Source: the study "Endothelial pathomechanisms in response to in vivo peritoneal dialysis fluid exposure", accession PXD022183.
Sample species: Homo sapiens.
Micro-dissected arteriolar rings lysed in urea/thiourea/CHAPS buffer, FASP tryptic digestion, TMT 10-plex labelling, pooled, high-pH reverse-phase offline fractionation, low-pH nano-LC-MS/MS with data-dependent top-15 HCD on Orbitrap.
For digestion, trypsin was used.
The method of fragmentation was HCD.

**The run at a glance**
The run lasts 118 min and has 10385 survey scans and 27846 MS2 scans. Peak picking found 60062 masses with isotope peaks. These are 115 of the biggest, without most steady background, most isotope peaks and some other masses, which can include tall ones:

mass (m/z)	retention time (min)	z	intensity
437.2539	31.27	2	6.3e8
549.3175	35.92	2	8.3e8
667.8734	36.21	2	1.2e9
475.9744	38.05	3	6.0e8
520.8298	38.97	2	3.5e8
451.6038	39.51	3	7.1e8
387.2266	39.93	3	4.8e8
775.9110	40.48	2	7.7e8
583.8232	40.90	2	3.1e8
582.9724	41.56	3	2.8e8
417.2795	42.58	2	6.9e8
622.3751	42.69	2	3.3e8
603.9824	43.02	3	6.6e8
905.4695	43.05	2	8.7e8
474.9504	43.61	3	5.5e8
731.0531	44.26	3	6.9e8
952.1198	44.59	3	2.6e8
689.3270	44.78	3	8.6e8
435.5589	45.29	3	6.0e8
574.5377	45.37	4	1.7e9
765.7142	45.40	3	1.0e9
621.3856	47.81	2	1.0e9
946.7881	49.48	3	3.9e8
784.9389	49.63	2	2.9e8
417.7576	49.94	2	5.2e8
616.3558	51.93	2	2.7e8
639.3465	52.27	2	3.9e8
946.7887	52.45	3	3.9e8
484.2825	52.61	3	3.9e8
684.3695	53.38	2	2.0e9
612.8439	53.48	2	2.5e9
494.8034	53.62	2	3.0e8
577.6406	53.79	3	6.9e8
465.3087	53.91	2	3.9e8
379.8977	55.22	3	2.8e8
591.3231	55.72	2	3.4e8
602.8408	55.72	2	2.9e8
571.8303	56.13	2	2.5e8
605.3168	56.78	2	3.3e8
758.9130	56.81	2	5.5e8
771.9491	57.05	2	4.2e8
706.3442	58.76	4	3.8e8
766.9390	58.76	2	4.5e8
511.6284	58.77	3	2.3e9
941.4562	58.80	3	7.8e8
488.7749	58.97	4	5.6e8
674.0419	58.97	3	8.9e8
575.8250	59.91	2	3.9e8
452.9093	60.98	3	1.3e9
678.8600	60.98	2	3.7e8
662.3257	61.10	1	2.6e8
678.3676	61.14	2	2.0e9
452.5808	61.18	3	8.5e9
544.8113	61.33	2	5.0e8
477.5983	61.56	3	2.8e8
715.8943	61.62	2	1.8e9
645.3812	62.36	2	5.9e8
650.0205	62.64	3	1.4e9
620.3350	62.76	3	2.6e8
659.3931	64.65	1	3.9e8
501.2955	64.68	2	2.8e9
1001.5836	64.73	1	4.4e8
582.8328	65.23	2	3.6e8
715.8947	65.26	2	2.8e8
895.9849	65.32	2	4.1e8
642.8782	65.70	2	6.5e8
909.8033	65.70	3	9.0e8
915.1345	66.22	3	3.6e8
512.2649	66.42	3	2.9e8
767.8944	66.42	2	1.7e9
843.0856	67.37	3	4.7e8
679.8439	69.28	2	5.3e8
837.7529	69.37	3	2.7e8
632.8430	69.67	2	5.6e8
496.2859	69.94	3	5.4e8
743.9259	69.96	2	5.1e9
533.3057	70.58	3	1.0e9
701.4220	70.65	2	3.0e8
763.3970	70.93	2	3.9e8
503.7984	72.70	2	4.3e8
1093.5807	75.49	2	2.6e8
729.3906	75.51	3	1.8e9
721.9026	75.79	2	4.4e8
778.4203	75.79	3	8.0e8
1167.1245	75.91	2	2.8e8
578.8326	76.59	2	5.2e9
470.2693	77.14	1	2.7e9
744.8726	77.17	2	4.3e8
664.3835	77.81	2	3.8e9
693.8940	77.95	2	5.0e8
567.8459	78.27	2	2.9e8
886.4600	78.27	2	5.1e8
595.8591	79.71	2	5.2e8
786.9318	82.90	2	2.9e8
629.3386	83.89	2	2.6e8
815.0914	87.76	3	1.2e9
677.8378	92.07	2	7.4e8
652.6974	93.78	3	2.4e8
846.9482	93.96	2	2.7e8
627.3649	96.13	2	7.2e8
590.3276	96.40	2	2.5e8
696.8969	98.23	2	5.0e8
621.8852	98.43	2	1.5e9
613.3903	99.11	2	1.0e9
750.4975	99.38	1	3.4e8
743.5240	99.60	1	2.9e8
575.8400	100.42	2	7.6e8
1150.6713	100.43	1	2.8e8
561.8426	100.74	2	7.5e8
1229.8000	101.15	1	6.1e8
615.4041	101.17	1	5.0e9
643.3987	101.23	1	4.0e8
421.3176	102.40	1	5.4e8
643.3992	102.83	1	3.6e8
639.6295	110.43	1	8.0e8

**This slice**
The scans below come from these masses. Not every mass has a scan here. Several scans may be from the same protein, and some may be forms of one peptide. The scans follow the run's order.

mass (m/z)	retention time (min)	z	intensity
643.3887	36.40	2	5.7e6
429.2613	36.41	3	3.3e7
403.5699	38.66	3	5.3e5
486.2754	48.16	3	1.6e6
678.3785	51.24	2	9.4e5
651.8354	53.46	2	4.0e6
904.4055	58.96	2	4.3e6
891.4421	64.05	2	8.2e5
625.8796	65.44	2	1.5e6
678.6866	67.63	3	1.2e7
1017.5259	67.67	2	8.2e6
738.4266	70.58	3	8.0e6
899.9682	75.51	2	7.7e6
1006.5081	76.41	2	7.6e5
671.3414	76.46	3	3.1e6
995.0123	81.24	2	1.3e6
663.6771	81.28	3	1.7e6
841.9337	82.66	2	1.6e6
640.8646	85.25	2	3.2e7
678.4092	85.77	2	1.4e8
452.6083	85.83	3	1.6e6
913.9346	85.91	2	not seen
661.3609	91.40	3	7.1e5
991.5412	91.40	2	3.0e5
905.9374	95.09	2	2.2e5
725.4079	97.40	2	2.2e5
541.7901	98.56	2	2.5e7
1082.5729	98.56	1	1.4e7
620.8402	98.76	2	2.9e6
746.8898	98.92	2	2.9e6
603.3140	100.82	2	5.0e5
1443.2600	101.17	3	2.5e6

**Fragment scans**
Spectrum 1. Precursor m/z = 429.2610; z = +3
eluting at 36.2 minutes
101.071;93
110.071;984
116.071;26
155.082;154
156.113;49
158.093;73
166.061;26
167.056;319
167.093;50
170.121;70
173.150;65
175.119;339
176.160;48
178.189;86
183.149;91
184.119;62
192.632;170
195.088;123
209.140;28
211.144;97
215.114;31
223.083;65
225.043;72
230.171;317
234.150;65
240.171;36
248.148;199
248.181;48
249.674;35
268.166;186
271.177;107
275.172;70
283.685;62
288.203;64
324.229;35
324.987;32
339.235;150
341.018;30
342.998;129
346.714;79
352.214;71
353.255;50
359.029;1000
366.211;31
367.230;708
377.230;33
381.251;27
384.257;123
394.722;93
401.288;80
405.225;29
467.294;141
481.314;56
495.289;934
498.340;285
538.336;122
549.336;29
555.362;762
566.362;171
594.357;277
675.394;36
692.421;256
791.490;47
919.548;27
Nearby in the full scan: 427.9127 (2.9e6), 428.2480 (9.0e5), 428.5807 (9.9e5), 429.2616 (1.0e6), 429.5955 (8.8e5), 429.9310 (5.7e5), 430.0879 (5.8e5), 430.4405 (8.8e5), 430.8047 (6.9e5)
Fragment annotation: 175.119 = y1 | 288.203 = y2 | 401.288 = y3 | 498.340 = y4 | 249.674 = y4++ | 555.362 = y5 | 692.421 = y6 | 346.714 = y6++ | 791.490 = y7 | 919.548 = y8 | 367.230 = b1 | 184.119 = b1++ | 495.289 = b2 | 248.148 = b2++ | 594.357 = b3 | 366.211 = b4++ | 394.722 = b5++ | 158.093 = y1-NH3 | 271.177 = y2-NH3 | 384.257 = y3-NH3 | 192.632 = y3-NH3++ | 481.314 = y4-NH3 | 538.336 = y5-NH3 | 675.394 = y6-NH3 | 339.235 = a1 | 467.294 = a2 | 566.362 = a3 | 155.082 = internal GP | 167.093 = internal HG-CO | 183.149 = internal PL-CO | 195.088 = internal HG | 211.144 = internal PL | 268.166 = internal GPL | 324.229 = internal PLL | 381.251 = internal GPLL | 405.225 = internal HGPL | 101.071 = imm. Q | 110.071 = imm. H | 230.171 = intact tag
Matches: {"[TMT6plex]-HQVHGPLLR": "confident, 99%"}
From: Basement membrane-specific heparan sulfate proteoglycan core protein (HSPG2, P98160)

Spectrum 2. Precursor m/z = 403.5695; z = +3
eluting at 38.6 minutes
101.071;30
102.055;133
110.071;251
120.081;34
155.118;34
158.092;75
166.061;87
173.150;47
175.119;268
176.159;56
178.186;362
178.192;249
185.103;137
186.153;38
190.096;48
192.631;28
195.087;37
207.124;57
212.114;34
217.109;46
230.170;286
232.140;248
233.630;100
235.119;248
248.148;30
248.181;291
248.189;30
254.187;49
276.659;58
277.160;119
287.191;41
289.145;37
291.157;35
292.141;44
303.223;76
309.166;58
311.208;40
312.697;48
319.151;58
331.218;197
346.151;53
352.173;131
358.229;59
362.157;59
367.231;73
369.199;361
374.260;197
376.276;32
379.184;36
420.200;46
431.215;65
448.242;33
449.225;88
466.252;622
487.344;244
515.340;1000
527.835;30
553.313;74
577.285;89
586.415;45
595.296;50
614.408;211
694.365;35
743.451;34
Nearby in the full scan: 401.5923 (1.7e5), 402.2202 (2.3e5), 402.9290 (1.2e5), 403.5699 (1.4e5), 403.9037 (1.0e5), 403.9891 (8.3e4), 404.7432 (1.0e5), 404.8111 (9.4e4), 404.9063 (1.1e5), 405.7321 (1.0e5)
Fragment annotation: 175.119 = y1 | 232.140 = y2 | 369.199 = y3 | 185.103 = y3++ | 466.252 = y4 | 233.630 = y4++ | 595.296 = y5 | 694.365 = y6 | 331.218 = b1 | 515.340 = b3 | 614.408 = b4 | 743.451 = b5 | 158.092 = y1-NH3 | 352.173 = y3-NH3 | 448.242 = y4-H2O | 449.225 = y4-NH3 | 577.285 = y5-H2O | 289.145 = y5-H2O++ | 303.223 = a1 | 374.260 = a2 | 487.344 = a3 | 586.415 = a4 | 195.087 = internal HG | 207.124 = internal PH-CO | 235.119 = internal PH | 292.141 = internal PHG | 102.055 = imm. E | 110.071 = imm. H | 230.170 = intact tag
Matches: {"[TMT6plex]-TALVEPHGR": "confident, 99%"}
From: Serine hydroxymethyltransferase, cytosolic (SHMT1, P34896)

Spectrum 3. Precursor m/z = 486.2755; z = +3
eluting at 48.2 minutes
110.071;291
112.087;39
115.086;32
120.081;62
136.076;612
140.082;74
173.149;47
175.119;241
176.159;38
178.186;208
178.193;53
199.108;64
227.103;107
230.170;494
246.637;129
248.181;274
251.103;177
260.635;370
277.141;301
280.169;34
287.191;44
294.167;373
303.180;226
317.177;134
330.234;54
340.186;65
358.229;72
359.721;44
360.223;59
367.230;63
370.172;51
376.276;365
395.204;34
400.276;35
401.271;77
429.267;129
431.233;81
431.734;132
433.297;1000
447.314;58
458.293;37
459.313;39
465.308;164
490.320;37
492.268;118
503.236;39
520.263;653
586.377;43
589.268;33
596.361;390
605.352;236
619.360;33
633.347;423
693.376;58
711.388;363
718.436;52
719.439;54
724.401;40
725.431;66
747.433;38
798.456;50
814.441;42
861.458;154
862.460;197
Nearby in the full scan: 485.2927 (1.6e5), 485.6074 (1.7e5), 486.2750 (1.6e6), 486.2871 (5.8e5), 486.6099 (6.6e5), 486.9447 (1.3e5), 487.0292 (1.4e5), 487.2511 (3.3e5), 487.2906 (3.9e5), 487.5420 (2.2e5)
Fragment annotation: 376.276 = y1 | 433.297 = y2 | 596.361 = y3 | 711.388 = y4 | 294.167 = b2 | 520.263 = b4 | 260.635 = b4++ | 633.347 = b5 | 317.177 = b5++ | 861.458 = b7 | 431.233 = b7++ | 693.376 = y4-H2O | 277.141 = b2-NH3 | 503.236 = b4-NH3 | 492.268 = a4 | 605.352 = a5 | 199.108 = internal PE-CO | 227.103 = internal PE | 340.186 = internal PEL | 110.071 = imm. H | 112.087 = imm. R-NH3 | 136.076 = imm. Y | 230.170 = intact tag
Matches: {"HRPELIDYGK[TMT6plex]": "confident, 99%"}
From: Alpha-actinin-1 (ACTN1, P12814)

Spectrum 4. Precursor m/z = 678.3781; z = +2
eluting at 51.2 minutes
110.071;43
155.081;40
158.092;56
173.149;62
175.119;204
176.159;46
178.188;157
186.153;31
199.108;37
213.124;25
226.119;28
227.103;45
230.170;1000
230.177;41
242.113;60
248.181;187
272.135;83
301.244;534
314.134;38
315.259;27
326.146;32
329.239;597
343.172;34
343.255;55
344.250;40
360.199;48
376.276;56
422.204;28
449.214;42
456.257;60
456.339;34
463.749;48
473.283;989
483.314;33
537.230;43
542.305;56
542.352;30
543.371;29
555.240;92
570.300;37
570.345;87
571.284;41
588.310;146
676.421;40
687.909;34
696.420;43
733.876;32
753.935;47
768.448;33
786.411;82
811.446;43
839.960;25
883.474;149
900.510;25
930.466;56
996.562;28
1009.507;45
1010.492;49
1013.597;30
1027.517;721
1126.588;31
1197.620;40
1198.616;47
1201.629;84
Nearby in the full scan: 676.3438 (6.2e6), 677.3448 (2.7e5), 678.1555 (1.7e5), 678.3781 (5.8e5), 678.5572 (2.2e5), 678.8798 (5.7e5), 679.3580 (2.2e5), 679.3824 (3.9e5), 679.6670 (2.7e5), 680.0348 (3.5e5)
Fragment annotation: 175.119 = y1 | 360.199 = y3 | 473.283 = y4 | 588.310 = y5 | 786.411 = y7 | 930.466 = y9 | 1027.517 = y10 | 329.239 = b1 | 483.314 = b3 | 570.345 = b4 | 768.448 = b6 | 883.474 = b7 | 996.562 = b8 | 158.092 = y1-NH3 | 272.135 = y2-NH3 | 343.172 = y3-NH3 | 456.257 = y4-NH3 | 571.284 = y5-NH3 | 1009.507 = y10-H2O | 1010.492 = y10-NH3 | 301.244 = a1 | 542.352 = a4 | 155.081 = internal PG | 199.108 = internal PT | 242.113 = internal PGS | 314.134 = internal PTN[Deamidated] | 555.240 = internal PGSPTN[Deamidated] | 230.170 = intact tag
Matches: {"[TMT6plex]-VPGSPTN[Deamidated]LANR": "confident, 99%"}
From: Basement membrane-specific heparan sulfate proteoglycan core protein (HSPG2, P98160)

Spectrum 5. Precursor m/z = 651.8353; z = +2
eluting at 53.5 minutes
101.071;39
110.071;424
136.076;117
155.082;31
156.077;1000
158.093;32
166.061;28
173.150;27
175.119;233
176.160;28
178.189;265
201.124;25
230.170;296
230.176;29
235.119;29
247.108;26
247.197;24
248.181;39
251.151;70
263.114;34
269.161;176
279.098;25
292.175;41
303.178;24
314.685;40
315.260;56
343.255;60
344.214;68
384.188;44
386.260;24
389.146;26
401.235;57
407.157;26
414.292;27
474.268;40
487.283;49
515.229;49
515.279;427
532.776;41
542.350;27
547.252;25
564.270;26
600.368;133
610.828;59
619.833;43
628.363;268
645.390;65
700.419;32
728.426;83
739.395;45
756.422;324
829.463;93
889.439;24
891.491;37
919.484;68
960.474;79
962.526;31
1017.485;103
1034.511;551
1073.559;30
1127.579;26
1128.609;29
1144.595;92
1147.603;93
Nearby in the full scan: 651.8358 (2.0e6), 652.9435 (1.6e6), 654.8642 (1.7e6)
Fragment annotation: 156.077 = y1 | 269.161 = y2 | 384.188 = y3 | 547.252 = y4 | 344.214 = b1 | 401.235 = b2 | 515.279 = b3 | 628.363 = b4 | 756.422 = b5 | 919.484 = b6 | 1034.511 = b7 | 1147.603 = b8 | 251.151 = y2-H2O | 739.395 = b5-NH3 | 1017.485 = b7-NH3 | 487.283 = a3 | 600.368 = a4 | 728.426 = a5 | 891.491 = a6 | 279.098 = internal YD | 407.157 = internal QYD | 101.071 = imm. Q | 110.071 = imm. H | 136.076 = imm. Y | 230.170 = intact tag
Matches: {"[TMT6plex]-NGNLQYDLH": "confident, 99%"}
From: Gelsolin (GSN, P06396)

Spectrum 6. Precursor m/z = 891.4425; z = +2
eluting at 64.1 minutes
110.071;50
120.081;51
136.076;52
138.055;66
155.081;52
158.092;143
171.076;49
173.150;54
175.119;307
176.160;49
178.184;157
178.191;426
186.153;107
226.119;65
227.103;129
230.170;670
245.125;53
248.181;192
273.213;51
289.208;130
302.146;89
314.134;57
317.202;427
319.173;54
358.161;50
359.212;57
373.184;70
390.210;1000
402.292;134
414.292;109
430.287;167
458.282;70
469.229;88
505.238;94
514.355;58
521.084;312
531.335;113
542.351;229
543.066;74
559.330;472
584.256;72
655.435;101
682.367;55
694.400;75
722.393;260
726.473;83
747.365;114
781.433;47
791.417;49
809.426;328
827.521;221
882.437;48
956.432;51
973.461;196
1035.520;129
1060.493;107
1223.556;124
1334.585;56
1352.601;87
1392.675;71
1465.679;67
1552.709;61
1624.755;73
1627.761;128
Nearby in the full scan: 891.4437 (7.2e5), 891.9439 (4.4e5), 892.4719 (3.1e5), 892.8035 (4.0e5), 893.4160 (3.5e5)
Fragment annotation: 175.119 = y1 | 319.173 = y3 | 390.210 = y4 | 505.238 = y5 | 747.365 = y7 | 973.461 = y9 | 1060.493 = y10 | 1223.556 = y11 | 1352.601 = y12 | 1465.679 = y13 | 317.202 = b1 | 430.287 = b2 | 559.330 = b3 | 722.393 = b4 | 809.426 = b5 | 1035.520 = b7 | 1392.675 = b10 | 158.092 = y1-NH3 | 245.125 = y2-NH3 | 302.146 = y3-NH3 | 373.184 = y4-NH3 | 956.432 = y9-NH3 | 1334.585 = y12-H2O | 791.417 = b5-H2O | 289.208 = a1 | 402.292 = a2 | 531.335 = a3 | 694.400 = a4 | 781.433 = a5 | 882.437 = p-H2O++ | 227.103 = internal PQ[Deamidated] | 314.134 = internal SPQ[Deamidated] | 358.161 = internal LED | 469.229 = internal PQ[Deamidated]LE | 584.256 = internal PQ[Deamidated]LED | 136.076 = imm. Y | 230.170 = intact tag
Matches: {"[TMT6plex]-SIEYSPQ[Deamidated]LEDAGSR": "confident, 98%"}
From: Basement membrane-specific heparan sulfate proteoglycan core protein (HSPG2, P98160)

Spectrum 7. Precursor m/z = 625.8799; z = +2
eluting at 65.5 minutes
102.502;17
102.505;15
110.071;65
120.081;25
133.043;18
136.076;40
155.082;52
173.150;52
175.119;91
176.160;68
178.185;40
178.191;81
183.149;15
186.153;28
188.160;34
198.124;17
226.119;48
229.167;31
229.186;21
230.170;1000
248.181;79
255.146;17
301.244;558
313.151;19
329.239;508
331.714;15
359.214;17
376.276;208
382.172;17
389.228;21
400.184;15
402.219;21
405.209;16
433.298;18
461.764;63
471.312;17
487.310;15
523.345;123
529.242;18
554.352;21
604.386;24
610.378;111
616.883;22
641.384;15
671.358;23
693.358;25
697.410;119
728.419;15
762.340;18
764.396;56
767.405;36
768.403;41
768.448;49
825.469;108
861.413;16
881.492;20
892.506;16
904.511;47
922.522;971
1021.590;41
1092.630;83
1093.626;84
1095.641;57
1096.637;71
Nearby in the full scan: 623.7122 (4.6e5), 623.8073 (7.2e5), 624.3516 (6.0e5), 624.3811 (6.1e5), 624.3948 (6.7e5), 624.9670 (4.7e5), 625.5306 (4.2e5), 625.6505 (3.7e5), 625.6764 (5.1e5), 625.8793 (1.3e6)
Fragment annotation: 376.276 = y1 | 523.345 = y2 | 610.378 = y3 | 697.410 = y4 | 768.448 = y5 | 825.469 = y6 | 922.522 = y7 | 461.764 = y7++ | 329.239 = b1 | 554.352 = b4 | 641.384 = b5 | 728.419 = b6 | 904.511 = y7-H2O | 301.244 = a1 | 155.082 = internal PG | 226.119 = internal PGA | 313.151 = internal PGAS | 400.184 = internal PGASS | 120.081 = imm. F | 230.170 = intact tag
Matches: {"[TMT6plex]-VPGASSFK[TMT6plex]": "confident, 99%"}
From: Protein PML (PML, P29590)

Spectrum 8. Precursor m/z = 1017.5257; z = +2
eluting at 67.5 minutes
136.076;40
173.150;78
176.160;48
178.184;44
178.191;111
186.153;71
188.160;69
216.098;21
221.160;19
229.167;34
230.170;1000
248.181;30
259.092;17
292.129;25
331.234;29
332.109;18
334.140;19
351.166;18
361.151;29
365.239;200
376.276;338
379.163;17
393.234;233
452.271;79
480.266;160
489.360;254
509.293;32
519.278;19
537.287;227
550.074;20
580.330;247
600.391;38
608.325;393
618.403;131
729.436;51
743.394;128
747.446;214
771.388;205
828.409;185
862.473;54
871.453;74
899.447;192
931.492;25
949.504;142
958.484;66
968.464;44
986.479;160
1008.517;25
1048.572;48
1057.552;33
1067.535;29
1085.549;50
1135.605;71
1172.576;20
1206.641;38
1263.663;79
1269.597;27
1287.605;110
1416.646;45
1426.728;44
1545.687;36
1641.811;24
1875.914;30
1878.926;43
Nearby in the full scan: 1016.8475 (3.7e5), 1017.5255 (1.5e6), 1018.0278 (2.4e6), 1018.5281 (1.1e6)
Fragment annotation: 376.276 = y1 | 489.360 = y2 | 618.403 = y3 | 747.446 = y4 | 862.473 = y5 | 949.504 = y6 | 1048.572 = y7 | 1135.605 = y8 | 1206.641 = y9 | 1263.663 = y10 | 1426.728 = y11 | 1641.811 = y14 | 393.234 = b1 | 480.266 = b2 | 537.287 = b3 | 608.325 = b4 | 771.388 = b5 | 828.409 = b6 | 899.447 = b7 | 986.479 = b8 | 1085.549 = b9 | 1172.576 = b10 | 1287.605 = b11 | 1416.646 = b12 | 1545.687 = b13 | 600.391 = y3-H2O | 729.436 = y4-H2O | 931.492 = y6-H2O | 519.278 = b3-H2O | 968.464 = b8-H2O | 1067.535 = b9-H2O | 1269.597 = b11-H2O | 365.239 = a1 | 452.271 = a2 | 509.293 = a3 | 580.330 = a4 | 743.394 = a5 | 871.453 = a7 | 958.484 = a8 | 1057.552 = a9 | 1008.517 = p-H2O++ | 216.098 = internal SGA | 259.092 = internal EE | 292.129 = internal GAY | 332.109 = internal SDE | 379.163 = internal SGAY | 136.076 = imm. Y | 230.170 = intact tag
Matches: {"[TMT6plex]-YSGAYGASVSDEELK[TMT6plex]": "confident, 99%"}
From: MICOS complex subunit MIC19 (CHCHD3, Q9NX63)

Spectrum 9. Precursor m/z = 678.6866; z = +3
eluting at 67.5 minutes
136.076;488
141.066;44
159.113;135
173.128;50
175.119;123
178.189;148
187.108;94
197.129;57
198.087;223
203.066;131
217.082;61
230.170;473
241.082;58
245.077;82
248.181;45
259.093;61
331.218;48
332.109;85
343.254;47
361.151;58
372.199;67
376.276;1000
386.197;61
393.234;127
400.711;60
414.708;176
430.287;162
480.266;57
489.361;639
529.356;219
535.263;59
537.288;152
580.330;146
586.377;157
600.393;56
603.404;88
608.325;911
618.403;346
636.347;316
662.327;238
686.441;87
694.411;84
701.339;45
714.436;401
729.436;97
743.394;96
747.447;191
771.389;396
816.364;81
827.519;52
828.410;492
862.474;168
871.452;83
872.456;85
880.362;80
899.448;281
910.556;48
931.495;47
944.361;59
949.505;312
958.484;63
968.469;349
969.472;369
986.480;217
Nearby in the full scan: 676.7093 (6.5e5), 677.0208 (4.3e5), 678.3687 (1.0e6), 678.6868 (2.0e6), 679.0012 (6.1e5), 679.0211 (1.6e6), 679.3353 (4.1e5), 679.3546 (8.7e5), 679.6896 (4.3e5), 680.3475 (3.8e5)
Same neutral mass as scan 8, in a different charge state and at about the same time. Recurring here: that scan's b7, b8, y1, y2, y3, y4, y5 and y6.
Fragment annotation: 376.276 = y1 | 489.361 = y2 | 618.403 = y3 | 747.447 = y4 | 862.474 = y5 | 949.505 = y6 | 393.234 = b1 | 480.266 = b2 | 537.288 = b3 | 608.325 = b4 | 771.389 = b5 | 828.410 = b6 | 899.448 = b7 | 986.480 = b8 | 600.393 = y3-H2O | 729.436 = y4-H2O | 931.495 = y6-H2O | 968.469 = b8-H2O | 580.330 = a4 | 743.394 = a5 | 871.452 = a7 | 958.484 = a8 | 159.113 = internal SV-CO | 187.108 = internal SV | 203.066 = internal SD | 217.082 = internal DE-CO | 241.082 = internal EE-H2O | 245.077 = internal DE | 259.093 = internal EE | 332.109 = internal SDE | 136.076 = imm. Y | 230.170 = intact tag | 872.456 = a7 13C | 969.472 = b8-H2O 13C
Matches: {"[TMT6plex]-YSGAYGASVSDEELK[TMT6plex]": "confident, 99%"}
From: MICOS complex subunit MIC19 (CHCHD3, Q9NX63)

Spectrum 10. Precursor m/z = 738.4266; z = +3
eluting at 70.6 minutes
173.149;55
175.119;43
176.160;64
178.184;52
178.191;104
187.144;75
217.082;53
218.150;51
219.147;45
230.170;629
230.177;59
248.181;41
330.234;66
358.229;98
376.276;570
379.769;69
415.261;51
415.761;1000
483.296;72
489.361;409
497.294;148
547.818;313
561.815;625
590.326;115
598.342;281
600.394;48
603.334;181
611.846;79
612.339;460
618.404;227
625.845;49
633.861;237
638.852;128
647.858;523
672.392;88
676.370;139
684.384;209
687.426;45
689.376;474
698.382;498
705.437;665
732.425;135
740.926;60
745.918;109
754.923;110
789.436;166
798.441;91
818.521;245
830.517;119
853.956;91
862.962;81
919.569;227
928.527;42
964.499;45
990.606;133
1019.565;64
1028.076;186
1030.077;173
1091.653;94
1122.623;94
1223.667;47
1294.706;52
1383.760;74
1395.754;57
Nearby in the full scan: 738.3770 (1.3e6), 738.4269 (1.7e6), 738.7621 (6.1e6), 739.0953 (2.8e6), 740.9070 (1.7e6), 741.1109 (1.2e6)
Fragment annotation: 376.276 = y1 | 489.361 = y2 | 618.404 = y3 | 705.437 = y4 | 818.521 = y5 | 919.569 = y6 | 990.606 = y7 | 1091.653 = y8 | 1383.760 = y10 | 928.527 = y12++ | 358.229 = b1 | 830.517 = b3 | 415.761 = b3++ | 497.294 = b4++ | 1122.623 = b5 | 561.815 = b5++ | 1223.667 = b6 | 612.339 = b6++ | 1294.706 = b7 | 647.858 = b7++ | 1395.754 = b8 | 698.382 = b8++ | 754.923 = b9++ | 798.441 = b10++ | 862.962 = b11++ | 600.394 = y3-H2O | 687.426 = y4-H2O | 603.334 = b6-H2O++ | 638.852 = b7-H2O++ | 689.376 = b8-H2O++ | 745.918 = b9-H2O++ | 789.436 = b10-H2O++ | 853.956 = b11-H2O++ | 330.234 = a1 | 732.425 = p-H2O+++ | 217.082 = internal SE | 230.170 = intact tag
Matches: {"[TMT6plex]-QK[TMT6plex]DYETATLSEIK[TMT6plex]": "confident, 99%"}
From: Alpha-actinin-1 (ACTN1, P12814)

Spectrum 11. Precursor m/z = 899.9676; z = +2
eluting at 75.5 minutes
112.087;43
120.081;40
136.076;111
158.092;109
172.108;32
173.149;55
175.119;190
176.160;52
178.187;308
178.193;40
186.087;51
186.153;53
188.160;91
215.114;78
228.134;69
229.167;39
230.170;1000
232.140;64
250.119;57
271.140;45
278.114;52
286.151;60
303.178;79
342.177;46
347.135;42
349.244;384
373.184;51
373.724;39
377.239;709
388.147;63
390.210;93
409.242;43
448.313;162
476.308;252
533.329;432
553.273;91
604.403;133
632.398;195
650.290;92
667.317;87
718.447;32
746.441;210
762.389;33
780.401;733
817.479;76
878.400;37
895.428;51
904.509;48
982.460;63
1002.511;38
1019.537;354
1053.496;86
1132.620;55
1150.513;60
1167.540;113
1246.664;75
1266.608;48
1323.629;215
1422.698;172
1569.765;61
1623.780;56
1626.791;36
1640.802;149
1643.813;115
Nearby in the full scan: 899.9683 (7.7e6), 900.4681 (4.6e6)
Fragment annotation: 175.119 = y1 | 232.140 = y2 | 303.178 = y3 | 390.210 = y4 | 553.273 = y5 | 667.317 = y6 | 780.401 = y7 | 895.428 = y8 | 982.460 = y9 | 1053.496 = y10 | 1167.540 = y11 | 1266.608 = y12 | 1323.629 = y13 | 1422.698 = y14 | 377.239 = b1 | 476.308 = b2 | 533.329 = b3 | 632.398 = b4 | 746.441 = b5 | 817.479 = b6 | 904.509 = b7 | 1019.537 = b8 | 1132.620 = b9 | 1246.664 = b10 | 158.092 = y1-NH3 | 215.114 = y2-NH3 | 286.151 = y3-NH3 | 373.184 = y4-NH3 | 650.290 = y6-NH3 | 762.389 = y7-H2O | 878.400 = y8-NH3 | 1150.513 = y11-NH3 | 1002.511 = b8-NH3 | 349.244 = a1 | 448.313 = a2 | 604.403 = a4 | 718.447 = a5 | 186.087 = internal NA | 228.134 = internal IN | 250.119 = internal NY-CO | 271.140 = internal GVN | 278.114 = internal NY | 342.177 = internal GVNA | 388.147 = internal NASD | 112.087 = imm. R-NH3 | 120.081 = imm. F | 136.076 = imm. Y | 230.170 = intact tag
Matches: {"[TMT6plex]-FVGVNASDINYSAGR": "confident, 99%"}
From: Prostaglandin reductase 3 (PTGR3, Q8N4Q0)

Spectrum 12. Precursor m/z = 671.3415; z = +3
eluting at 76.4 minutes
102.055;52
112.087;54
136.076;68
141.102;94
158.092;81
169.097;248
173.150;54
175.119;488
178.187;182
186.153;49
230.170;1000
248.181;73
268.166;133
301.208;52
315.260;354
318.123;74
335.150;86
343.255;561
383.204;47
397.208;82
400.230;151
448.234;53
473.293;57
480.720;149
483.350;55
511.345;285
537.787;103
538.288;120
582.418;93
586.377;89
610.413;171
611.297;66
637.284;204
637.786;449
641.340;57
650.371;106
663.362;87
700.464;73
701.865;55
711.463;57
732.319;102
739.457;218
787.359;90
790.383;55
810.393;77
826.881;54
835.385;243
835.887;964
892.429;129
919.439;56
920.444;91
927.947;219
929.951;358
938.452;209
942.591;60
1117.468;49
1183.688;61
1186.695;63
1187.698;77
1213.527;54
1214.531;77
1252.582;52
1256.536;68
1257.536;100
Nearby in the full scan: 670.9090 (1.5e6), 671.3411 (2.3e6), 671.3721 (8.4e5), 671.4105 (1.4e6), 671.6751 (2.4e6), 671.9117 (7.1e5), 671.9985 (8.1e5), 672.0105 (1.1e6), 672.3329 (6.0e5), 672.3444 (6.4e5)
Fragment annotation: 175.119 = y1 | 335.150 = y2 | 448.234 = y3 | 611.297 = y4 | 810.393 = y6 | 938.452 = y7 | 637.284 = y10++ | 835.385 = y14++ | 343.255 = b1 | 511.345 = b3 | 610.413 = b4 | 739.457 = b5 | 158.092 = y1-NH3 | 318.123 = y2-NH3 | 1256.536 = y10-NH3 | 315.260 = a1 | 483.350 = a3 | 582.418 = a4 | 711.463 = a5 | 268.166 = internal PAV | 397.208 = internal PAVE | 102.055 = imm. E | 112.087 = imm. R-NH3 | 136.076 = imm. Y | 230.170 = intact tag | 1257.536 = y10-NH3 13C
Matches: {"[TMT6plex]-LPAVEPTDQAQYLC[Carbamidomethyl]R, carrying a sodium ion in place of a proton (+21.982 Da) at an undetermined site": "probable, 90%"}
From: Basement membrane-specific heparan sulfate proteoglycan core protein (HSPG2, P98160)

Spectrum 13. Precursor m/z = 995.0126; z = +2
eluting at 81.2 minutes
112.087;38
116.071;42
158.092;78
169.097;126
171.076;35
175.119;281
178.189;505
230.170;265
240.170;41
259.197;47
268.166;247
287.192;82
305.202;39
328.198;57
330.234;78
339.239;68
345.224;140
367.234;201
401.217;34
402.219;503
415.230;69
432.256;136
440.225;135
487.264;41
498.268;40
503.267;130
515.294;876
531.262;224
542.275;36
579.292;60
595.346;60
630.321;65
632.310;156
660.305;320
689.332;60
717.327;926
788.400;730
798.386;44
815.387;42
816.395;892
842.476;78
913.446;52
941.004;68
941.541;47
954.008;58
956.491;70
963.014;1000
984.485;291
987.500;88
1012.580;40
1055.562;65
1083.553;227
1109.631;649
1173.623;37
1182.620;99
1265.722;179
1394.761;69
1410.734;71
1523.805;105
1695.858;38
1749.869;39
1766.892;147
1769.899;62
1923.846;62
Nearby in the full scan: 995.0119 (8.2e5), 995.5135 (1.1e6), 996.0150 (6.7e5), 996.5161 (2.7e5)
Fragment annotation: 175.119 = y1 | 345.224 = y3 | 432.256 = y4 | 579.292 = y5 | 1173.623 = y11 | 287.192 = b1 | 402.219 = b2 | 531.262 = b3 | 660.305 = b4 | 717.327 = b5 | 816.395 = b6 | 913.446 = b7 | 984.485 = b8 | 1083.553 = b9 | 1182.620 = b10 | 1410.734 = b12 | 158.092 = y1-NH3 | 328.198 = y3-NH3 | 415.230 = y4-NH3 | 515.294 = y5-CH4SO | 630.321 = y6-CH4SO | 842.476 = y8-CH4SO | 941.541 = y9-CH4SO | 1012.580 = y10-CH4SO | 1109.631 = y11-CH4SO | 1265.722 = y13-CH4SO | 1394.761 = y14-CH4SO | 1523.805 = y15-CH4SO | 798.386 = b6-H2O | 259.197 = a1 | 632.310 = a4 | 689.332 = a5 | 788.400 = a6 | 956.491 = a8 | 1055.562 = a9 | 963.014 = p-CH4SO++ | 169.097 = internal PA | 268.166 = internal VPA | 367.234 = internal VPAV | 595.346 = internal PAVVID | 112.087 = imm. R-NH3 | 230.170 = intact tag
Matches: {"[TMT6plex]-GDEEGVPAVVIDM[Oxidation]SGLR": "confident, 99%"}
From: Plastin-2 (LCP1, P13796)

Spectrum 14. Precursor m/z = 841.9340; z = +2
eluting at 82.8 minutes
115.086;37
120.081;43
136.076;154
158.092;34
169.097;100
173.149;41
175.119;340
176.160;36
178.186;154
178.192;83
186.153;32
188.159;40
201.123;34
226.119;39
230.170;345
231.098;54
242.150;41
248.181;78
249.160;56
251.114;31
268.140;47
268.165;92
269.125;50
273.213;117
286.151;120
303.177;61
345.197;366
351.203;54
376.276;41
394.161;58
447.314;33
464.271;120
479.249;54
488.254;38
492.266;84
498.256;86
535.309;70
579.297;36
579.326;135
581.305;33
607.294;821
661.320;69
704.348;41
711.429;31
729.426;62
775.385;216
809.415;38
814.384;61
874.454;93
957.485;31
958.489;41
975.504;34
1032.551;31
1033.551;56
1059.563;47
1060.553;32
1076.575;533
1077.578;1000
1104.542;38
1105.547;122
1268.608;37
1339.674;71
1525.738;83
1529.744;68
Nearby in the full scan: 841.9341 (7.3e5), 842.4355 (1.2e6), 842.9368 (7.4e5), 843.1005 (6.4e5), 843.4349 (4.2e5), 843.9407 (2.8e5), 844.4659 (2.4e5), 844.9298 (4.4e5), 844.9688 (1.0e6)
Fragment annotation: 175.119 = y1 | 303.177 = y2 | 579.326 = y4 | 809.415 = y6 | 1076.575 = y9 | 345.197 = b1 | 492.266 = b2 | 607.294 = b3 | 704.348 = b4 | 775.385 = b5 | 874.454 = b6 | 975.504 = b7 | 1104.542 = b8 | 158.092 = y1-NH3 | 286.151 = y2-NH3 | 661.320 = y11-NH3++ | 957.485 = b7-H2O | 464.271 = a2 | 579.297 = a3 | 169.097 = internal PA | 201.123 = internal VT | 231.098 = internal TE | 242.150 = internal IQ | 268.165 = internal PAV | 394.161 = internal TEY | 498.256 = internal PAVTE | 120.081 = imm. F | 136.076 = imm. Y | 230.170 = intact tag
Matches: {"[TMT6plex]-DFDPAVTEYIQR": "confident, 99%"}
From: Fructose-1,6-bisphosphatase 1 (FBP1, P09467)

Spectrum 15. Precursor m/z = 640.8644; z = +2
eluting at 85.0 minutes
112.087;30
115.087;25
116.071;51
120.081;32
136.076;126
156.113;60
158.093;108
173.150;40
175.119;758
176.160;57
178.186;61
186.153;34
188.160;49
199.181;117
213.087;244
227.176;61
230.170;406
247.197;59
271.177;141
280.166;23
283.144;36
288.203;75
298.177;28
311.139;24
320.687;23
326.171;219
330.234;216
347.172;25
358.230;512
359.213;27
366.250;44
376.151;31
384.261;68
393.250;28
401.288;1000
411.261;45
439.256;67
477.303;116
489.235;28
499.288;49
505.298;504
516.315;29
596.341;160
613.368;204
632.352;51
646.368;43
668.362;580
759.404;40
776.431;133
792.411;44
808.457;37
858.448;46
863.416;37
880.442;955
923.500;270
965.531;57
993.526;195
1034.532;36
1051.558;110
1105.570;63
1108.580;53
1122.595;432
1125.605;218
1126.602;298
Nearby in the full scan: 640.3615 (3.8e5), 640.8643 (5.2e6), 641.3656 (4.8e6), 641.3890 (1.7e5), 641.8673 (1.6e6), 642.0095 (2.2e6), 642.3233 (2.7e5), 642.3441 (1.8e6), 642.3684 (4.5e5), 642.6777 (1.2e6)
Fragment annotation: 175.119 = y1 | 288.203 = y2 | 401.288 = y3 | 516.315 = y4 | 613.368 = y5 | 776.431 = y6 | 923.500 = y7 | 358.230 = b1 | 505.298 = b2 | 668.362 = b3 | 880.442 = b5 | 993.526 = b6 | 158.093 = y1-NH3 | 271.177 = y2-NH3 | 384.261 = y3-NH3 | 499.288 = y4-NH3 | 596.341 = y5-NH3 | 759.404 = y6-NH3 | 863.416 = b5-NH3 | 330.234 = a1 | 477.303 = a2 | 965.531 = a6 | 632.352 = p-NH3++ | 199.181 = internal LI-CO | 213.087 = internal PD | 227.176 = internal LI | 283.144 = internal FY-CO | 311.139 = internal FY | 326.171 = internal PDL | 376.151 = internal YPD | 439.256 = internal PDLI | 489.235 = internal YPDL | 112.087 = imm. R-NH3 | 120.081 = imm. F | 136.076 = imm. Y | 230.170 = intact tag
Matches: {"[TMT6plex]-QFYPDLIR": "confident, 99%"}
From: Methanethiol oxidase (SELENBP1, Q13228)

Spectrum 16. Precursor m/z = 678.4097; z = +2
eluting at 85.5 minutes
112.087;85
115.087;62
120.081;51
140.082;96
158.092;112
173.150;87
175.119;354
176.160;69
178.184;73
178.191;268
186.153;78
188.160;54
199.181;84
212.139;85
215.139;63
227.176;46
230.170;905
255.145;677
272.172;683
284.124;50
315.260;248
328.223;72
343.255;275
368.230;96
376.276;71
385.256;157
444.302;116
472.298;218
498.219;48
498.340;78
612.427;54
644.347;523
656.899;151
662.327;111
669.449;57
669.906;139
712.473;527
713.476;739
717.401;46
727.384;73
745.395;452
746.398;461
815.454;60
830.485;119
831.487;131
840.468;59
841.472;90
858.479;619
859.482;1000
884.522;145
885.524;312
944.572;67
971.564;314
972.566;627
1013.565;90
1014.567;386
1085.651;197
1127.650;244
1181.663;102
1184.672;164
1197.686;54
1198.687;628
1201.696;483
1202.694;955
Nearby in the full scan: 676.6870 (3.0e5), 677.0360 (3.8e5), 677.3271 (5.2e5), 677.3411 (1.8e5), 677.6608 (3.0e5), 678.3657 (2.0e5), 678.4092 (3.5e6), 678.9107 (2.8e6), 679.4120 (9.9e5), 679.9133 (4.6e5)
Fragment annotation: 175.119 = y1 | 272.172 = y2 | 385.256 = y3 | 498.340 = y4 | 712.473 = y6 | 884.522 = y8 | 1013.565 = y9 | 343.255 = b1 | 472.298 = b2 | 644.347 = b4 | 745.395 = b5 | 858.479 = b6 | 971.564 = b7 | 158.092 = y1-NH3 | 255.145 = y2-NH3 | 368.230 = y3-NH3 | 727.384 = b5-H2O | 840.468 = b6-H2O | 315.260 = a1 | 444.302 = a2 | 717.401 = a5 | 830.485 = a6 | 328.223 = internal TLI | 112.087 = imm. R-NH3 | 230.170 = intact tag
Matches: {"[TMT6plex]-LEGDTLIIPR": "confident, 99%"}
From: Basement membrane-specific heparan sulfate proteoglycan core protein (HSPG2, P98160)

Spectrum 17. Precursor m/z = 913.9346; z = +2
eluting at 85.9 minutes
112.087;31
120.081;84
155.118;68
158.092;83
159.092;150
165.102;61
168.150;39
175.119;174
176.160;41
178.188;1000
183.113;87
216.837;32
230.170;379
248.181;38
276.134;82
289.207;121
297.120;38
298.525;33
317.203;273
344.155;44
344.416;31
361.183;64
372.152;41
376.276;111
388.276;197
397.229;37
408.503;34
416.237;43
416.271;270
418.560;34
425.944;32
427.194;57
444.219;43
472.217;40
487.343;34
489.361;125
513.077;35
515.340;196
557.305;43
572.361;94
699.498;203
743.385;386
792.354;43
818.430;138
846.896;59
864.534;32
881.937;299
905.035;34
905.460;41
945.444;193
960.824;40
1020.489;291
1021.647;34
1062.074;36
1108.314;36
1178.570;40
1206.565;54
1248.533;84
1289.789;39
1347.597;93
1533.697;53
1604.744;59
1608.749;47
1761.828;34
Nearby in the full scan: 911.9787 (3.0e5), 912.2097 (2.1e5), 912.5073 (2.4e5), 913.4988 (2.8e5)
Fragment annotation: 175.119 = y1 | 361.183 = y3 | 317.203 = b1 | 416.271 = b2 | 515.340 = b3 | 572.361 = b4 | 818.430 = b6 | 905.460 = b7 | 1020.489 = b8 | 1206.565 = b9 | 158.092 = y1-NH3 | 344.155 = y3-NH3 | 444.219 = y4-CH4SO | 557.305 = y5-CH4SO | 743.385 = y6-CH4SO | 945.444 = y8-CH4SO | 1248.533 = y11-CH4SO | 1347.597 = y12-CH4SO | 289.207 = a1 | 388.276 = a2 | 487.343 = a3 | 1178.570 = a9 | 881.937 = p-CH4SO++ | 112.087 = imm. R-NH3 | 159.092 = imm. W | 230.170 = intact tag
Matches: {"[TMT6plex]-SVVGMDSDWLM[Oxidation]GER": "confident, 98%"}
From: Endophilin-B1 (SH3GLB1, Q9Y371)

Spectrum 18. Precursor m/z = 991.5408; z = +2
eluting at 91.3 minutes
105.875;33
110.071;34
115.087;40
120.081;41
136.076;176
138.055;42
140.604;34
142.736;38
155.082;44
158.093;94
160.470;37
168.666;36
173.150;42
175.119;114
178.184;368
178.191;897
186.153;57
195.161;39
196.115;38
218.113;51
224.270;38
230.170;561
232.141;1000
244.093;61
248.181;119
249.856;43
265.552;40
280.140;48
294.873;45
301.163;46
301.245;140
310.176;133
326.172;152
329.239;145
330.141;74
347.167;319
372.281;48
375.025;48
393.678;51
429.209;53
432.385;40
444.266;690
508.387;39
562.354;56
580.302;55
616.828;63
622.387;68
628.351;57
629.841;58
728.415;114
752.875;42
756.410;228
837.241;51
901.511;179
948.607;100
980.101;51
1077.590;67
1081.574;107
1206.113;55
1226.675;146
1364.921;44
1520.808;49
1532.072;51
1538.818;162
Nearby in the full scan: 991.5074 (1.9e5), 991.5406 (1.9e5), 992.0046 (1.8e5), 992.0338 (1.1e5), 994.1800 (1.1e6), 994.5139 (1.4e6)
Fragment annotation: 175.119 = y1 | 232.141 = y2 | 347.167 = y3 | 901.511 = y8 | 1226.675 = y11 | 1538.818 = y14 | 329.239 = b1 | 444.266 = b2 | 628.351 = b4 | 756.410 = b5 | 1081.574 = b8 | 158.093 = y1-NH3 | 330.141 = y3-NH3 | 429.209 = y4-NH3 | 1520.808 = y14-H2O | 301.245 = a1 | 728.415 = a5 | 326.172 = internal PID | 230.170 = intact tag
Matches: {"[TMT6plex]-VDPSQPIDLTQLVN[Deamidated]GR": "confident, 99%"}
From: Large ribosomal subunit protein uL15m (MRPL15, Q9P015)

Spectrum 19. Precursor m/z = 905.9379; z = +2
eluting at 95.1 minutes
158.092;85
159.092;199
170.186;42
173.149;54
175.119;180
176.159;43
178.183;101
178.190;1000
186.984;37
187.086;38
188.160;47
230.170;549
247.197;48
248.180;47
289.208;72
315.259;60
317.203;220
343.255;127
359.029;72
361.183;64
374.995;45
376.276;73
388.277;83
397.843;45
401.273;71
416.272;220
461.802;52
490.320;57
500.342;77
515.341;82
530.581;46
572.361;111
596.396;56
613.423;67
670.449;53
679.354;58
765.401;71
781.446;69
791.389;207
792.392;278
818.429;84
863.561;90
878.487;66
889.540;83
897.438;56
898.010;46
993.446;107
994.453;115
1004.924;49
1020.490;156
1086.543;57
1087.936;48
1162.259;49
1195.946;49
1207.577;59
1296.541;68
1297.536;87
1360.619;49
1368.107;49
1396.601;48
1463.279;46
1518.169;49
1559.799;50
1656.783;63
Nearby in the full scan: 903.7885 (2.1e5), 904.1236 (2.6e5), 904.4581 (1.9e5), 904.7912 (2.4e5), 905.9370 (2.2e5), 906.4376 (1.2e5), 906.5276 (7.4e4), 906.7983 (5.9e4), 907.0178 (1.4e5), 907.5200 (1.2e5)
Compared with scan 17, this peptide measures about 15.99 Da lighter. Recurring here: that scan's b1, b2, b3, b4, b6, b8, y1 and y3.
Fragment annotation: 175.119 = y1 | 361.183 = y3 | 791.389 = y6 | 993.446 = y8 | 1296.541 = y11 | 317.203 = b1 | 416.272 = b2 | 515.341 = b3 | 572.361 = b4 | 818.429 = b6 | 1020.490 = b8 | 158.092 = y1-NH3 | 289.208 = a1 | 388.277 = a2 | 159.092 = imm. W | 230.170 = intact tag | 994.453 = y8 13C | 1297.536 = y11 13C
Matches: {"[TMT6plex]-SVVGMDSDWLMGER": "confident, 99%"}
From: Endophilin-B1 (SH3GLB1, Q9Y371)

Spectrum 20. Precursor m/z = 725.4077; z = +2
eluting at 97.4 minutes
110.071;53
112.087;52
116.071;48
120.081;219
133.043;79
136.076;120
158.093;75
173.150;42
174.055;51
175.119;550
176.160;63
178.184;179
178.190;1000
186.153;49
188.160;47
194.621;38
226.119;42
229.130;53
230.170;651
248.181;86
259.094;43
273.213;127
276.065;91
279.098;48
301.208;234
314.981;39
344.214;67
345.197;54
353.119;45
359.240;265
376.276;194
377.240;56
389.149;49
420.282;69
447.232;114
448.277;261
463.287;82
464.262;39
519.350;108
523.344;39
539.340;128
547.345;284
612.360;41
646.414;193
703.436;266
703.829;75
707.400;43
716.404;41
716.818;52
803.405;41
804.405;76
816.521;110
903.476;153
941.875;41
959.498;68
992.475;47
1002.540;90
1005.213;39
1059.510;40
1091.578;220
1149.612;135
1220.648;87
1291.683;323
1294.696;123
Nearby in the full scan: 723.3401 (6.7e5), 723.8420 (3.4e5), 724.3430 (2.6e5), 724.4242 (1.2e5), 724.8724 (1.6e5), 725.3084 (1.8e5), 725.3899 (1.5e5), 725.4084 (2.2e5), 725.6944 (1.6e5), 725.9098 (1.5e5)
Fragment annotation: 175.119 = y1 | 359.240 = y3 | 804.405 = y7 | 903.476 = y8 | 1002.540 = y9 | 1149.612 = y10 | 301.208 = b1 | 448.277 = b2 | 547.345 = b3 | 646.414 = b4 | 703.436 = b5 | 816.521 = b6 | 1091.578 = b8 | 158.093 = y1-NH3 | 229.130 = y2-NH3 | 273.213 = a1 | 420.282 = a2 | 519.350 = a3 | 716.404 = p-H2O++ | 276.065 = internal C[Carbamidomethyl]D | 389.149 = internal IC[Carbamidomethyl]D | 112.087 = imm. R-NH3 | 120.081 = imm. F | 133.043 = imm. C(cam) | 230.170 = intact tag
Matches: {"[TMT6plex]-AFVVGIC[Carbamidomethyl]DLAR": "confident, 99%"}
From: Arf-GAP with coiled-coil, ANK repeat and PH domain-containing protein 1 (ACAP1, Q15027)

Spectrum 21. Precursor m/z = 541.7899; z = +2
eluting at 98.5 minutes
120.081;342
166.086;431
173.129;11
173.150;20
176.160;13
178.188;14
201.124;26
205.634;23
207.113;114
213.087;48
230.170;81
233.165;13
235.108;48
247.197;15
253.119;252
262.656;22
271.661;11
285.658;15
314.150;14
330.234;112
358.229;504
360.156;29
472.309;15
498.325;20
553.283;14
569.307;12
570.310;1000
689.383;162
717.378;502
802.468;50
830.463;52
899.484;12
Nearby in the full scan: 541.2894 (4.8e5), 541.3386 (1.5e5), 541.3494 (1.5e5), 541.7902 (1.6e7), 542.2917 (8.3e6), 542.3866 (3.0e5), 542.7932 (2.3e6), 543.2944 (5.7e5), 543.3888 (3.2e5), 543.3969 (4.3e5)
Fragment annotation: 166.086 = y1 | 253.119 = y2 | 358.229 = b1 | 570.310 = b3 | 717.378 = b4 | 830.463 = b5 | 235.108 = y2-H2O | 553.283 = b3-NH3 | 899.484 = b6-H2O | 330.234 = a1 | 689.383 = a4 | 802.468 = a5 | 173.129 = internal IS-CO | 201.124 = internal IS | 213.087 = internal PD | 360.156 = internal PDF | 120.081 = imm. F | 230.170 = intact tag
Matches: {"[TMT6plex]-QPDFISF": "confident, 98%"}
From: Basement membrane-specific heparan sulfate proteoglycan core protein (HSPG2, P98160)

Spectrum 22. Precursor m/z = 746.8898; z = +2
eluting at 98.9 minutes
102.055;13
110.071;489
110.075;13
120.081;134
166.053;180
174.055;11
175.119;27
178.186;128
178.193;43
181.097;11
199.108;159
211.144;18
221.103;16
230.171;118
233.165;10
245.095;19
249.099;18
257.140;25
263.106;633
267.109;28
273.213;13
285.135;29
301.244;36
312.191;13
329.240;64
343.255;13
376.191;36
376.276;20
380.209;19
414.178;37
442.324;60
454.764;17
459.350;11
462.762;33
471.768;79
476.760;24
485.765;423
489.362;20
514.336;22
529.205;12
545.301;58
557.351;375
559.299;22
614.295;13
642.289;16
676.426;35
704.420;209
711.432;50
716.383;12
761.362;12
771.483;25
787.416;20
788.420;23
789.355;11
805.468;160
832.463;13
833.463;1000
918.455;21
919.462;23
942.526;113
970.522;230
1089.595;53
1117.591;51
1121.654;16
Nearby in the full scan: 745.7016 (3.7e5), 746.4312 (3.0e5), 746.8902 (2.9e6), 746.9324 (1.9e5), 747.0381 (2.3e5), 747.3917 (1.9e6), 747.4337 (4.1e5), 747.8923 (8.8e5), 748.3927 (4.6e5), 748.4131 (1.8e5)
Fragment annotation: 166.053 = y1 | 263.106 = y2 | 376.191 = y3 | 789.355 = y6 | 329.240 = b1 | 442.324 = b2 | 557.351 = b3 | 704.420 = b4 | 833.463 = b5 | 970.522 = b6 | 485.765 = b6++ | 1117.591 = b7 | 559.299 = b7++ | 199.108 = y2-CH4SO | 245.095 = y2-H2O | 312.191 = y3-CH4SO | 476.760 = b6-H2O++ | 301.244 = a1 | 676.426 = a4 | 805.468 = a5 | 942.526 = a6 | 1089.595 = a7 | 211.144 = internal LP | 249.099 = internal EH-H2O | 257.140 = internal HF-CO | 267.109 = internal EH | 285.135 = internal HF | 414.178 = internal FEH | 529.205 = internal DFEH | 102.055 = imm. E | 110.071 = imm. H | 120.081 = imm. F | 230.171 = intact tag
Matches: {"[TMT6plex]-VLDFEHFLPM[Oxidation]": "likely, 70%", "[TMT6plex]-VLDFEHFLP[Oxidation]M": "unlikely, 25%"}
The doubt is over which residue is modified.
From: Myosin light polypeptide 6 (MYL6, P60660)

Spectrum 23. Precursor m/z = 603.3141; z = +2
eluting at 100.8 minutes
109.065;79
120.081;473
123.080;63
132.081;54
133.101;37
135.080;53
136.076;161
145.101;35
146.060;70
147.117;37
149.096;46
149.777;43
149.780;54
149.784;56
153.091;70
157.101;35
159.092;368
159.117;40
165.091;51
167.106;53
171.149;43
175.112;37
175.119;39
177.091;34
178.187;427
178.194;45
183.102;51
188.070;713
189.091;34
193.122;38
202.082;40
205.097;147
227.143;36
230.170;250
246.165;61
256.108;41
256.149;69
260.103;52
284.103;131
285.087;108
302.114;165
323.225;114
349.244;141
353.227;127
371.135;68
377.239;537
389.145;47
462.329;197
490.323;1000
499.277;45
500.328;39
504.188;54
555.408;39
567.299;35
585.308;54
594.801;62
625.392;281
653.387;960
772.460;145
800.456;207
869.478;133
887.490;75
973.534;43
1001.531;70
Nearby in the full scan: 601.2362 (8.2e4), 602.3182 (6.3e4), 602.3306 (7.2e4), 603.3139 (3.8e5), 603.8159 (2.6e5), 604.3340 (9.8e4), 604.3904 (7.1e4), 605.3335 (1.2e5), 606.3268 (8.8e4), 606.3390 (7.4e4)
Fragment annotation: 205.097 = y1 | 377.239 = b1 | 490.323 = b2 | 653.387 = b3 | 800.456 = b4 | 887.490 = b5 | 1001.531 = b6 | 302.114 = y2-NH3 | 389.145 = y3-NH3 | 869.478 = b5-H2O | 349.244 = a1 | 462.329 = a2 | 625.392 = a3 | 772.460 = a4 | 973.534 = a6 | 594.801 = p-NH3++ | 202.082 = internal SN | 120.081 = imm. F | 136.076 = imm. Y | 159.092 = imm. W | 230.170 = intact tag
Matches: {"[TMT6plex]-FLYFSNW": "confident, 98%"}
From: Methanethiol oxidase (SELENBP1, Q13228)

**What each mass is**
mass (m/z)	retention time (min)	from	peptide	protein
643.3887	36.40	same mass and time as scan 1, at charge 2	[TMT6plex]-HQVHGPLLR	HSPG2
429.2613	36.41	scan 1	[TMT6plex]-HQVHGPLLR	HSPG2
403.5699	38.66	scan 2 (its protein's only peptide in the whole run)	[TMT6plex]-TALVEPHGR	SHMT1 (rests on one peptide)
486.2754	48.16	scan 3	HRPELIDYGK[TMT6plex]	ACTN1
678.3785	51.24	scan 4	[TMT6plex]-VPGSPTN[Deamidated]LANR	HSPG2
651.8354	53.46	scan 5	[TMT6plex]-NGNLQYDLH	GSN
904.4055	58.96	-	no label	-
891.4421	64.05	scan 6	[TMT6plex]-SIEYSPQ[Deamidated]LEDAGSR	HSPG2
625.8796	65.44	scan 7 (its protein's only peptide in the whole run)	[TMT6plex]-VPGASSFK[TMT6plex]	PML (rests on one peptide)
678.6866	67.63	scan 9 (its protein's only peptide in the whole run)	[TMT6plex]-YSGAYGASVSDEELK[TMT6plex]	CHCHD3 (rests on one peptide)
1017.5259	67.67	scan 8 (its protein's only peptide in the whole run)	[TMT6plex]-YSGAYGASVSDEELK[TMT6plex]	CHCHD3 (rests on one peptide)
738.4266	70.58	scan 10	[TMT6plex]-QK[TMT6plex]DYETATLSEIK[TMT6plex]	ACTN1
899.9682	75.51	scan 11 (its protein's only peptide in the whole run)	[TMT6plex]-FVGVNASDINYSAGR	PTGR3 (rests on one peptide)
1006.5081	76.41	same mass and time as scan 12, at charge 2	[TMT6plex]-LPAVEPTDQAQYLC[Carbamidomethyl]R + a sodium ion in place of a proton (+21.982 Da) (site open)	HSPG2
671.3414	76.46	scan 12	[TMT6plex]-LPAVEPTDQAQYLC[Carbamidomethyl]R and a sodium ion in place of a proton (+21.982 Da), position not fixed by the fragments	HSPG2
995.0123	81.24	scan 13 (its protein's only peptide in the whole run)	[TMT6plex]-GDEEGVPAVVIDM[Oxidation]SGLR	LCP1 (rests on one peptide)
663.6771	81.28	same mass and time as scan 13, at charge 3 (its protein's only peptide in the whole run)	[TMT6plex]-GDEEGVPAVVIDM[Oxidation]SGLR	LCP1 (rests on one peptide)
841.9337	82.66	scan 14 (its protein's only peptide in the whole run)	[TMT6plex]-DFDPAVTEYIQR	FBP1 (rests on one peptide)
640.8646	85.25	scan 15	[TMT6plex]-QFYPDLIR	SELENBP1
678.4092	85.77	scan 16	[TMT6plex]-LEGDTLIIPR	HSPG2
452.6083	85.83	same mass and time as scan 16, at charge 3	[TMT6plex]-LEGDTLIIPR	HSPG2
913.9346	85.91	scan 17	[TMT6plex]-SVVGMDSDWLM[Oxidation]GER	SH3GLB1
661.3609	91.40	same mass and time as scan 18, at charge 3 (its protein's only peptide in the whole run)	[TMT6plex]-VDPSQPIDLTQLVN[Deamidated]GR	MRPL15 (rests on one peptide)
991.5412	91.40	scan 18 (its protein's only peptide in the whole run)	[TMT6plex]-VDPSQPIDLTQLVN[Deamidated]GR	MRPL15 (rests on one peptide)
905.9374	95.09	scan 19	[TMT6plex]-SVVGMDSDWLMGER	SH3GLB1
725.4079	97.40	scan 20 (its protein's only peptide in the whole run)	[TMT6plex]-AFVVGIC[Carbamidomethyl]DLAR	ACAP1 (rests on one peptide)
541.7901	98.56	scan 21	[TMT6plex]-QPDFISF	HSPG2
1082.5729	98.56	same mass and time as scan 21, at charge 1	[TMT6plex]-QPDFISF	HSPG2
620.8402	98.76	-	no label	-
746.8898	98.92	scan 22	[TMT6plex]-VLDFEHFLPM[Oxidation] (site uncertain)	MYL6
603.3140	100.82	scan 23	[TMT6plex]-FLYFSNW	SELENBP1
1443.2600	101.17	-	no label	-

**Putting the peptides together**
- Scans 1, 4, 6, 12, 16 and 21: 6 peptides of Basement membrane-specific heparan sulfate proteoglycan core protein (HSPG2, P98160). These scans cover residues 93-106, 1920-1934, 2871-2879, 3258-3267 and 3709-3726 of its 4391 residues.
- Scans 3 and 10: 2 peptides of Alpha-actinin-1 (ACTN1, P12814). These scans cover residues 186-195 and 419-431 of its 892 residues.
- Scans 15 and 23: 2 peptides of Methanethiol oxidase (SELENBP1, Q13228). These scans cover residues 321-327 and 412-419 of its 472 residues.